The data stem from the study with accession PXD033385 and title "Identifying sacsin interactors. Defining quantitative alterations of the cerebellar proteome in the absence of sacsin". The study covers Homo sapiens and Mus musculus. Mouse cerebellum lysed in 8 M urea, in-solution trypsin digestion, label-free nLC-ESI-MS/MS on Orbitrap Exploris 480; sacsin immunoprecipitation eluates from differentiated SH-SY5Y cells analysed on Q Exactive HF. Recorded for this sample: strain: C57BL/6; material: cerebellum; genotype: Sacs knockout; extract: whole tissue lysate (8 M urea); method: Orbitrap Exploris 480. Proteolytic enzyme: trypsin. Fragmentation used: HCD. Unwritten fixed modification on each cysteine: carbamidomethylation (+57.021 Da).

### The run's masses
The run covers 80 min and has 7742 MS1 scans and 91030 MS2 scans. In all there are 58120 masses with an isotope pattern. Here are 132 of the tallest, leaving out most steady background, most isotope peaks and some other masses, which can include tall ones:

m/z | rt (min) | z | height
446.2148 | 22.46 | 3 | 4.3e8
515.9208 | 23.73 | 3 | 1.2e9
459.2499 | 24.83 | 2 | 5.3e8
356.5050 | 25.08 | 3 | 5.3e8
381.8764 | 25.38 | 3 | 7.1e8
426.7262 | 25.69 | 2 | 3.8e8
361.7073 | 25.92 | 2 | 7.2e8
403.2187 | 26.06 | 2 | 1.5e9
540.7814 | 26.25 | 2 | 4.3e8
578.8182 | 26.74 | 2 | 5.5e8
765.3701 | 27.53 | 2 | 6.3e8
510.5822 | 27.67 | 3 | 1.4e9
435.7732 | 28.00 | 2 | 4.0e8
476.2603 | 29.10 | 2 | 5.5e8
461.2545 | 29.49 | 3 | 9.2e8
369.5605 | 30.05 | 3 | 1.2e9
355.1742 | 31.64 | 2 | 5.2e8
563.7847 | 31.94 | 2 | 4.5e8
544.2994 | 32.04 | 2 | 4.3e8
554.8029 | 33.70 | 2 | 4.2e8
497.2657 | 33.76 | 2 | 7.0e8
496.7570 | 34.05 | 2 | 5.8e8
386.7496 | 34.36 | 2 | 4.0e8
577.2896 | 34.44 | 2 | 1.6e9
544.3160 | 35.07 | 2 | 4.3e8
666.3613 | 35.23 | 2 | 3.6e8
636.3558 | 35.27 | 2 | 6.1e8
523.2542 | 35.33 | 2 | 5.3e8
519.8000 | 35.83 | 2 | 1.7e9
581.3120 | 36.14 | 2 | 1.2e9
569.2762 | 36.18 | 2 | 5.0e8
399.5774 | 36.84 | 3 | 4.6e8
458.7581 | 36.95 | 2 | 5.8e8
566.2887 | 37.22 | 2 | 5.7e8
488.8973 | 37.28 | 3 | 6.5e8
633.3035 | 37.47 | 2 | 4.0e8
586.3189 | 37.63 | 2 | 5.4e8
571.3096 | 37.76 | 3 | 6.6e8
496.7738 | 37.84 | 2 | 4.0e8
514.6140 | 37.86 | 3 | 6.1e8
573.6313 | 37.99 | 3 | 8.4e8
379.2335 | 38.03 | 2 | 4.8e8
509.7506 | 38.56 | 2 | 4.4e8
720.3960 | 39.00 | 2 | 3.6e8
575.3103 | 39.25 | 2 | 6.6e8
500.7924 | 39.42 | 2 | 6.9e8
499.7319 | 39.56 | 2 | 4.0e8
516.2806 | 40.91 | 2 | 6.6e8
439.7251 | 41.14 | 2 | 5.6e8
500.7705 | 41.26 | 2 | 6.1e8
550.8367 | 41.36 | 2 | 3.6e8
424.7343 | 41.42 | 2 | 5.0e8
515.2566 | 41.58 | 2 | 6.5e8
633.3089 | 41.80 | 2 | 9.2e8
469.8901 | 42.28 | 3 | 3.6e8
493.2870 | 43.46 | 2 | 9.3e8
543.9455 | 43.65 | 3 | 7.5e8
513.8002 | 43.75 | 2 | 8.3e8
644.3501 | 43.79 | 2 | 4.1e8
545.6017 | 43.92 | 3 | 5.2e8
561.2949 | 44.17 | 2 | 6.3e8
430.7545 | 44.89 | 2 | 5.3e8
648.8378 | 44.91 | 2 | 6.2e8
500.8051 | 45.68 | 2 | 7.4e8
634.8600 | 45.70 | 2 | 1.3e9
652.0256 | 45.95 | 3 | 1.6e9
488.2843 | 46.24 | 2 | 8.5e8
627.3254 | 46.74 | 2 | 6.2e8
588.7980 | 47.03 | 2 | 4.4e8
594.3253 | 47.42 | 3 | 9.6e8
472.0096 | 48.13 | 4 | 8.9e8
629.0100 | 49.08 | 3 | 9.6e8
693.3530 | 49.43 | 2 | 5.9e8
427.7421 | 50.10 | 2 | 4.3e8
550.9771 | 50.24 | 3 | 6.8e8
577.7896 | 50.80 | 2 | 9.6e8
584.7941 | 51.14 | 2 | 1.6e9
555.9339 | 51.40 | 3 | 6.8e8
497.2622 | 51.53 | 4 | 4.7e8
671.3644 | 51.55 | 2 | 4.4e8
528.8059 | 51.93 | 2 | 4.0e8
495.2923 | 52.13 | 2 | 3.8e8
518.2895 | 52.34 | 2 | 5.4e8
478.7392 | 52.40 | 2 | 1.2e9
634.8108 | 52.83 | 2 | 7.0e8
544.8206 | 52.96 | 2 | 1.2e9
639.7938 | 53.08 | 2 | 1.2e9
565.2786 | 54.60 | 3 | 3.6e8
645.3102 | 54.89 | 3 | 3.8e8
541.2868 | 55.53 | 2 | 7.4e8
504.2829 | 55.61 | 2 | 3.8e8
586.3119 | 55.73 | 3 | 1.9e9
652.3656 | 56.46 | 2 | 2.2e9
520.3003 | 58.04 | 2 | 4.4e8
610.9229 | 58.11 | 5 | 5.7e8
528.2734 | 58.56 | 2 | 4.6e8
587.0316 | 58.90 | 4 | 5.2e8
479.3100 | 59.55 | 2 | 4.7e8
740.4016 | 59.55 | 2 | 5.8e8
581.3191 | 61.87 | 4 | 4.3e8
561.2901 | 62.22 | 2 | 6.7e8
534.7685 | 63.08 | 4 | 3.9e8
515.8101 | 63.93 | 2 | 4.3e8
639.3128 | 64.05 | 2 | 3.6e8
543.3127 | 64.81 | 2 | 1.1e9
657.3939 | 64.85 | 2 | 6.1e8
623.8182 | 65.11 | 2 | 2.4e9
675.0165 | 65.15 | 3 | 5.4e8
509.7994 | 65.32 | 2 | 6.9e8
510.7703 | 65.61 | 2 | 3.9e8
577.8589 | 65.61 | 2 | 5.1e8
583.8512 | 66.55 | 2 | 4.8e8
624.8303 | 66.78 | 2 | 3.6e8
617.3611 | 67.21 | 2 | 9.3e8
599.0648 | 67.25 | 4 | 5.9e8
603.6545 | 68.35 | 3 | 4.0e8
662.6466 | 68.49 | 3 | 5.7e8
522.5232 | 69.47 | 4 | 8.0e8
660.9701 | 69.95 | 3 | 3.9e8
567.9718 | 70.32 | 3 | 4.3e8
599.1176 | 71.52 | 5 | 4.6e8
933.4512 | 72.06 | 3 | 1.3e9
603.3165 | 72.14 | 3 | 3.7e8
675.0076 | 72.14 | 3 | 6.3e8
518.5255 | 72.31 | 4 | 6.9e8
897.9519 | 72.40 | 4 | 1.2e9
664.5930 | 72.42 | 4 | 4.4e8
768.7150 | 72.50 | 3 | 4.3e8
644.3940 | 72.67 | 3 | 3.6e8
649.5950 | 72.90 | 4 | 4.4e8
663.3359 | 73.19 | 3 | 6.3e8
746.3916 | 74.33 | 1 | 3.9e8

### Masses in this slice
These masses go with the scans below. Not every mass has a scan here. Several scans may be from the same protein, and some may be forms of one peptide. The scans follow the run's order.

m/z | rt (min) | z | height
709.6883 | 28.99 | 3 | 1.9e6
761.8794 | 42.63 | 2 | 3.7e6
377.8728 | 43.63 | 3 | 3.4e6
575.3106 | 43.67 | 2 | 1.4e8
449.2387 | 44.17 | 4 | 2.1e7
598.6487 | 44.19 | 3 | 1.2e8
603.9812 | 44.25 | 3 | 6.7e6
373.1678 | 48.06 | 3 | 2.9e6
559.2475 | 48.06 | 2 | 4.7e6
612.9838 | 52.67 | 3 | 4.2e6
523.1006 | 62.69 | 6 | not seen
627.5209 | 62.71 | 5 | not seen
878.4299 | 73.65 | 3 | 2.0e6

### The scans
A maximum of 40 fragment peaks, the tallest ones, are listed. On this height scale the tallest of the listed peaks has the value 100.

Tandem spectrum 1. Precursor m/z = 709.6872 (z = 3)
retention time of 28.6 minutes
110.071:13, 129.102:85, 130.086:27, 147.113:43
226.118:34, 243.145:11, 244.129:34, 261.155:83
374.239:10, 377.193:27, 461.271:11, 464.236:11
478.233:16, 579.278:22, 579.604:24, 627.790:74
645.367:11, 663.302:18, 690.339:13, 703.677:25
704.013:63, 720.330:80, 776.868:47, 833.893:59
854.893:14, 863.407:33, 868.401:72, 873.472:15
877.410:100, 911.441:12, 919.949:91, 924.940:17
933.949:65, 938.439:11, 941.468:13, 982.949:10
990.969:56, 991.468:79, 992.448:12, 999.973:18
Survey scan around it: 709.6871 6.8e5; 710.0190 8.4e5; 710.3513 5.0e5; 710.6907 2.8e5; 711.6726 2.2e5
Sequence: MPPRRDAMPSDANLNSINK - 99%
Peaks accounted for:
877.410 → b16^2
129.102 → y1-H2O
261.155 → y2
720.330 → b13^2
991.468 → b18^2 13C
627.790 → b11^2
868.401 → b16-H2O^2
933.949 → b17^2
704.013 → p-NH3^3
833.893 → b15^2
990.969 → b18^2
776.868 → b14^2
147.113 → y1
244.129 → y2-NH3
130.086 → y1-NH3
377.193 → b6^2
703.677 → p-H2O^3
663.302 → b12^2
924.940 → b17-H2O^2
478.233 → b8^2
873.472 → y8
941.468 → y17-NH3^2
464.236 → b4-H2O
461.271 → y4
243.145 → y2-H2O
938.439 → b8-NH3
374.239 → y3

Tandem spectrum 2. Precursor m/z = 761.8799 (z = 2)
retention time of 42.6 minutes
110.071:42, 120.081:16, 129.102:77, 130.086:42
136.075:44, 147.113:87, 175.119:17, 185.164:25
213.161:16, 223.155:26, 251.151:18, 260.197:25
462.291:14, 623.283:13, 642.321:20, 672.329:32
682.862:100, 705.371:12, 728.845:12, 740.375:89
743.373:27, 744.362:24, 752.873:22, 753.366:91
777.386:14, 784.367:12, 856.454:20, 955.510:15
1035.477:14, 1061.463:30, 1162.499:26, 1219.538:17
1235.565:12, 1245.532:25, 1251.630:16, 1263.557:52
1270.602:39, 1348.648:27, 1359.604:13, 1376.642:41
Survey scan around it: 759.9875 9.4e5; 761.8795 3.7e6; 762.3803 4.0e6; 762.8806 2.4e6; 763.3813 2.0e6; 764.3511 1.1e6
Sequence: (+43.01)-DLNFERGGETTLK - 85%
Peaks accounted for:
682.862 → y12^2
753.366 → p-NH3^2
147.113 → y1
129.102 → y1-H2O
1263.557 → b11
130.086 → y1-NH3
1376.642 → b12
1061.463 → b9
1348.648 → a12
260.197 → y2
752.873 → p-H2O^2
1251.630 → y11
120.081 → immonium F
462.291 → y4
623.283 → b11-H2O^2
1359.604 → b12-NH3
1235.565 → a11
705.371 → y7

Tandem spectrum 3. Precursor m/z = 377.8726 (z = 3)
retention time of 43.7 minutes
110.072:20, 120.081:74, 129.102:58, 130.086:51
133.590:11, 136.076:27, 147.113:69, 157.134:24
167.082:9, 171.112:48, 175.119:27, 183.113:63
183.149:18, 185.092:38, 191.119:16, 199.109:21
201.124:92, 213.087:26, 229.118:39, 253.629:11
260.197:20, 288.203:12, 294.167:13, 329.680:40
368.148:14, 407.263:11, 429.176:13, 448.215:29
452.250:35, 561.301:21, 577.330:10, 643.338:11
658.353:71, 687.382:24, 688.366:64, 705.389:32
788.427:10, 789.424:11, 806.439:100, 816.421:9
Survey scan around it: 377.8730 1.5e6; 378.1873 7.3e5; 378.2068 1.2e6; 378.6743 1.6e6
Sequence: LDPTQT(-18.01)SFLK - 60%; else LDPTQTS(-18.01)FLK - 30%
The site of the modification is ambiguous.
Fragments explained for the first candidate:
806.439 → y7
201.124 → a2
120.081 → immonium F
147.113 → y1
688.366 → y6-NH3
129.102 → y1-H2O
130.086 → y1-NH3
171.112 → PT-CO internal
229.118 → b2
185.092 → DP-CO internal
452.250 → y8^2
705.389 → y6
213.087 → DP internal
687.382 → y6-H2O
199.109 → PT internal
260.197 → y2
407.263 → y3
788.427 → y7-H2O
577.330 → y5

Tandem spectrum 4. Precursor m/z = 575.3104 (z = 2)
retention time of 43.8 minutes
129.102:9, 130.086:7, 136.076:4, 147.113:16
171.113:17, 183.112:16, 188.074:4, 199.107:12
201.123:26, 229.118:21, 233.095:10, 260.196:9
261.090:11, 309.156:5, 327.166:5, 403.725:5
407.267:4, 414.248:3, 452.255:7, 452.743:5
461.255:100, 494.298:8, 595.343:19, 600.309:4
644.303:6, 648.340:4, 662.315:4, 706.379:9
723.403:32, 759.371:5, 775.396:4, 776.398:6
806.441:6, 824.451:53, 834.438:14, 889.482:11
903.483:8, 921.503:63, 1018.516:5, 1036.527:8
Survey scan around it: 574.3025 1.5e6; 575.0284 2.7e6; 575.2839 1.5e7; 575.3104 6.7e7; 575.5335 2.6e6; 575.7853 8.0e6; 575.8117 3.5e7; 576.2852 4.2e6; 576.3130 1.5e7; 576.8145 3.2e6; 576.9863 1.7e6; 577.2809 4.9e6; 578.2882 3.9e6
Sequence: LDPTQTSFLK - 99%
Peaks accounted for:
461.255 → y8^2
921.503 → y8
824.451 → y7
723.403 → y6
201.123 → a2
229.118 → b2
595.343 → y5
171.113 → PT-CO internal
147.113 → y1
199.107 → PT internal
260.196 → y2
129.102 → y1-H2O
706.379 → y6-NH3
1036.527 → y9
494.298 → y4
130.086 → y1-NH3
452.255 → y8-H2O^2
806.441 → y7-H2O
309.156 → PTQ-H2O internal
327.166 → PTQ internal
1018.516 → y9-H2O
452.743 → y8-NH3^2
403.725 → y7-H2O^2
662.315 → PTQTSF internal
407.267 → y3

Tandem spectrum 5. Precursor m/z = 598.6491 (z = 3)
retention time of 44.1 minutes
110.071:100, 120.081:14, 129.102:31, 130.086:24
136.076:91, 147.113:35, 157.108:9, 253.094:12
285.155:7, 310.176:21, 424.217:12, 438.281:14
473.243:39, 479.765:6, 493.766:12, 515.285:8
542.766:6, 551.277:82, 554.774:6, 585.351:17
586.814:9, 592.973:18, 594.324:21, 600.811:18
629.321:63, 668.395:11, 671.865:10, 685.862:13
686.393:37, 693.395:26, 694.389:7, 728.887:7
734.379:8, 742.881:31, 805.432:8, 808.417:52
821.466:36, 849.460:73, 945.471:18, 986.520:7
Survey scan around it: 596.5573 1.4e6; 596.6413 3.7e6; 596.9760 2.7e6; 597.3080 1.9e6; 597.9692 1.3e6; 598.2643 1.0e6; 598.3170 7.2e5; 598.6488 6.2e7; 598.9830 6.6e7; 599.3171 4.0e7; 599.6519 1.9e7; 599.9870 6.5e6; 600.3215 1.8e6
Sequence: RPAIFTYHDVGLNYK - 99%
Peaks accounted for:
110.071 → immonium H
136.076 → immonium Y
551.277 → b9^2
849.460 → b7
629.321 → b11^2
808.417 → y7
473.243 → y8^2
686.393 → b6
821.466 → a7
147.113 → y1
129.102 → y1-H2O
742.881 → b13^2
693.395 → y6
130.086 → y1-NH3
310.176 → y2
594.324 → y5
600.811 → b10^2
945.471 → y8
592.973 → p-NH3^3
585.351 → b5
438.281 → b4
120.081 → immonium F
685.862 → b12^2
493.766 → b8^2
424.217 → y3
253.094 → HD internal
668.395 → b6-H2O
734.379 → b13-NH3^2
986.520 → b8
285.155 → GLN internal
554.774 → y9^2
542.766 → b9-NH3^2

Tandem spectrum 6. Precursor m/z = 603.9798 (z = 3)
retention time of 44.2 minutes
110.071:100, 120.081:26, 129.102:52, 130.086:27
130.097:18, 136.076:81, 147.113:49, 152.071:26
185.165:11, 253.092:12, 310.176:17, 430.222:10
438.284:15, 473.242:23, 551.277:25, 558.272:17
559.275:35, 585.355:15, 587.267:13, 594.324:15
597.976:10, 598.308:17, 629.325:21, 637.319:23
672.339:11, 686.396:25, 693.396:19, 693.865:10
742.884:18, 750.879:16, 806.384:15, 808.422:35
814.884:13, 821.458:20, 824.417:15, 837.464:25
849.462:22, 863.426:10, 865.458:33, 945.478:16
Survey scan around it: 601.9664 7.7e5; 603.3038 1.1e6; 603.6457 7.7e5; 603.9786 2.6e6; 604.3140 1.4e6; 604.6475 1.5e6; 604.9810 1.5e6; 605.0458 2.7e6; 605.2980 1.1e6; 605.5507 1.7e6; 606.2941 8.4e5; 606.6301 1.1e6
Sequence: unassigned

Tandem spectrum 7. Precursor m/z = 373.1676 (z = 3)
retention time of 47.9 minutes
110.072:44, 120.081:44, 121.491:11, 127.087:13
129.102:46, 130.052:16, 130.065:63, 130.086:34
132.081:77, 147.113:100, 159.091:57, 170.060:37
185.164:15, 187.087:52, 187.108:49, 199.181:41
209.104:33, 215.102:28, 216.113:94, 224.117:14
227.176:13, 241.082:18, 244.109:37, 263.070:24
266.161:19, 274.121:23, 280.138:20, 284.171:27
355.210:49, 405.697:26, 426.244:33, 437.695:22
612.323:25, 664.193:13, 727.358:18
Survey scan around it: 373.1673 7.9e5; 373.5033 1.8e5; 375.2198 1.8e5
Sequence: GWM(+15.99)DWAAHK - 99%
Peaks accounted for:
147.113 → y1
216.113 → a2
159.091 → immonium W
355.210 → y3
129.102 → y1-H2O
110.072 → immonium H
244.109 → b2
130.086 → y1-NH3
426.244 → y4
209.104 → AH internal
284.171 → y2
405.697 → y7-CH4SO^2
612.323 → y5
263.070 → M(+15.99)D internal
437.695 → y7^2
280.138 → AAH internal
266.161 → y2-H2O
727.358 → y6

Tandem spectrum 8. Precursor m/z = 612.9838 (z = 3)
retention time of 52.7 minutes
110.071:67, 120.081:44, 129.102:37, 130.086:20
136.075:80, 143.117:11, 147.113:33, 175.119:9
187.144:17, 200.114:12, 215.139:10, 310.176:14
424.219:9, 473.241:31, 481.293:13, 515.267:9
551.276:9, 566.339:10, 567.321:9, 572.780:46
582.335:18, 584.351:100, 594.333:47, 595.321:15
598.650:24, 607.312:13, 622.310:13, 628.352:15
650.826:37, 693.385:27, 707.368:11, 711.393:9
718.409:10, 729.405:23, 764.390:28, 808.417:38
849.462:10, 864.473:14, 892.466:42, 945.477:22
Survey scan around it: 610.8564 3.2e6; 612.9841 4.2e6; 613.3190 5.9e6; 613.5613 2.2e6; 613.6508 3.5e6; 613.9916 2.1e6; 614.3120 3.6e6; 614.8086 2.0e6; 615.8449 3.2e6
Compared with scan 5, this peptide measures about 43.00 Da heavier. The peaks in common include that scan's y1, y2, y3, y6, y7, y8 and y8^2. Shifted by that mass, divided by the ion's charge: that scan's b4 to 481.293, b5 to 628.352, b6 to 729.405, b7 to 892.466, b8^2 to 515.267.
Sequence: (+43.01)-RPAIFTYHDVGLNYK - 60%
Peaks accounted for:
136.075 → immonium Y
110.071 → immonium H
572.780 → b9^2
120.081 → immonium F
892.466 → b7
808.417 → y7
129.102 → y1-H2O
650.826 → b11^2
147.113 → y1
473.241 → y8^2
764.390 → b13^2
693.385 → y6
729.405 → b6
945.477 → y8
130.086 → y1-NH3
628.352 → b5
864.473 → a7
310.176 → y2
481.293 → b4
622.310 → b10^2
607.312 → p-NH3^3
200.114 → b1
707.368 → b12^2
711.393 → b6-H2O
515.267 → b8^2
424.219 → y3

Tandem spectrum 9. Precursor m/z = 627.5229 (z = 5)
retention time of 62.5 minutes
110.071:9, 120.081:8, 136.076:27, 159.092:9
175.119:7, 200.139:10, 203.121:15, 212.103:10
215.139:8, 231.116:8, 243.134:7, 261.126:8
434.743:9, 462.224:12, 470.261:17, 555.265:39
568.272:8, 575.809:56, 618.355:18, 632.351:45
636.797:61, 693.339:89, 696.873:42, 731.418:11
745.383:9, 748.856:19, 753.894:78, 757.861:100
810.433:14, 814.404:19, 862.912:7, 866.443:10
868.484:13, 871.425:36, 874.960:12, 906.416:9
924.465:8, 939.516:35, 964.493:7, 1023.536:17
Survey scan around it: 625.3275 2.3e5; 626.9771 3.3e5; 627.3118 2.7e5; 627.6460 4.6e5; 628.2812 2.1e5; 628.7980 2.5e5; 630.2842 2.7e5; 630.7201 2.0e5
Sequence: YRGIIQHAPNLENIELYWNSYNNRR - 90%
Peaks accounted for:
757.861 → y11^2
693.339 → y10^2
753.894 → b13^2
636.797 → y9^2
575.809 → b10^2
632.351 → b11^2
696.873 → b12^2
555.265 → y8^2
871.425 → y13^2
939.516 → b8
136.076 → immonium Y
814.404 → y12^2
748.856 → y11-H2O^2
470.261 → b8^2
810.433 → b14^2
868.484 → b7
874.960 → b15^2
462.224 → y7^2
731.418 → b6
866.443 → b15-NH3^2
212.103 → PN internal
159.092 → immonium W
110.071 → immonium H
745.383 → b13-NH3^2
434.743 → b7^2
906.416 → y7-NH3
215.139 → LE-CO internal
568.272 → PNLEN internal
243.134 → LE internal
862.912 → y13-NH3^2
175.119 → y1

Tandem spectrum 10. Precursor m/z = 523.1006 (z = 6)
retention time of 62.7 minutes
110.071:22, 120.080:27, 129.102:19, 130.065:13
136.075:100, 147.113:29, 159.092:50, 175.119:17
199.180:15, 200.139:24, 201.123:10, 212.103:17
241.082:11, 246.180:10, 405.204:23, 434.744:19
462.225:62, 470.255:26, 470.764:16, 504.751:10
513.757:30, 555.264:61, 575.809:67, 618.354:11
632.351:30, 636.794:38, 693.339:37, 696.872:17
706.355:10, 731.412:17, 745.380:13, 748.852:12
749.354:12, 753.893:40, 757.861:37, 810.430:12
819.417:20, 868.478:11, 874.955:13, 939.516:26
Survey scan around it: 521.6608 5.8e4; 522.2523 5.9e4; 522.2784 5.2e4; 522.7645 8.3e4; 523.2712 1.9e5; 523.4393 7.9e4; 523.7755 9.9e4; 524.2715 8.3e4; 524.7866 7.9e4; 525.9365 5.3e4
Same neutral mass as scan 9, in a different charge state and at about the same time. Recurring here: that scan's b14^2, b15^2, y1, y7^2, y8^2, y9^2, y10^2 and y11^2.
Sequence: YRGIIQHAPNLENIELYWNSYNNRR - 99%
Peaks accounted for:
136.075 → immonium Y
575.809 → b10^2
462.225 → y7^2
555.264 → y8^2
159.092 → immonium W
753.893 → b13^2
636.794 → y9^2
693.339 → y10^2
757.861 → y11^2
632.351 → b11^2
939.516 → b8
470.255 → b8^2
405.204 → y6^2
110.071 → immonium H
434.744 → b7^2
212.103 → PN internal
696.872 → b12^2
175.119 → y1
731.412 → b6
874.955 → b15^2
745.380 → b13-NH3^2
749.354 → y11-NH3^2
748.852 → y11-H2O^2
810.430 → b14^2
868.478 → b7

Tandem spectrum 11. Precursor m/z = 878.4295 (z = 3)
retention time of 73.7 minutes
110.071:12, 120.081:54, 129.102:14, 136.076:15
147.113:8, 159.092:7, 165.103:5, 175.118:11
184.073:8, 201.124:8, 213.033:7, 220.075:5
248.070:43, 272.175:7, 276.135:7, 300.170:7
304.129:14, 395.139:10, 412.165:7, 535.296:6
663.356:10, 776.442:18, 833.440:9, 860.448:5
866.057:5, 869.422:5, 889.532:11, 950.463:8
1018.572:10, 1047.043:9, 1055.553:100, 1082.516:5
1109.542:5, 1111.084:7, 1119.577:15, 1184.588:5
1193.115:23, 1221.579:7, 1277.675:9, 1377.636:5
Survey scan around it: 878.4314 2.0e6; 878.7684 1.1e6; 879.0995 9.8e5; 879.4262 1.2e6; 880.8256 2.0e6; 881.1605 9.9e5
Sequence: SCFQPLFRFGDMQEIIQNFVR at M+1 - 99%
Peaks accounted for:
1055.553 → y17^2
120.081 → immonium F
248.070 → b2
1193.115 → y19^2
776.442 → y6
1119.577 → y18^2
889.532 → y7
175.118 → y1
1018.572 → y8
395.139 → b3
663.356 → y5
1277.675 → y10
1047.043 → y17-NH3^2
950.463 → y15^2
1111.084 → y18-NH3^2
276.135 → FQ internal
535.296 → y4
220.075 → a2
1184.588 → y19-NH3^2

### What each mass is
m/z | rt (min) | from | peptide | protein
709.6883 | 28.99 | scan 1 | MPPRRDAMPSDANLNSINK | Ppp3ca
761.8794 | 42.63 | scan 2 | (+43.01)-DLNFERGGETTLK | Ndrg2
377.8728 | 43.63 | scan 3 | LDPTQT(-18.01)SFLK (site uncertain) | Ndrg2
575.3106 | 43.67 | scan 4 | LDPTQTSFLK | Ndrg2
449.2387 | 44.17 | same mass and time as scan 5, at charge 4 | RPAIFTYHDVGLNYK | Ndrg2
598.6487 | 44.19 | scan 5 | RPAIFTYHDVGLNYK | Ndrg2
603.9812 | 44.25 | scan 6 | unassigned | -
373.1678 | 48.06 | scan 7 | GWM(+15.99)DWAAHK | Ndrg2
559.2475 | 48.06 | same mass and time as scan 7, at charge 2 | GWM(+15.99)DWAAHK | Ndrg2
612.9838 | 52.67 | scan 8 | (+43.01)-RPAIFTYHDVGLNYK (uncertain) | Ndrg2, if the peptide is right
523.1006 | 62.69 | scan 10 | YRGIIQHAPNLENIELYWNSYNNRR | Ndrg2
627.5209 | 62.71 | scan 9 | YRGIIQHAPNLENIELYWNSYNNRR | Ndrg2
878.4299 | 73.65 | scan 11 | SCFQPLFRFGDMQEIIQNFVR at M+1 | Ndrg2

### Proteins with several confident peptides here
- Scans 2, 3, 4, 5, 7, 9, 10 and 11: 6 peptides of Protein NDRG2 (Ndrg2, Q9QYG0). These scans cover residues 62-97, 177-185, 217-254 and 278-287 of its 371 residues. Scan 8 may belong here too.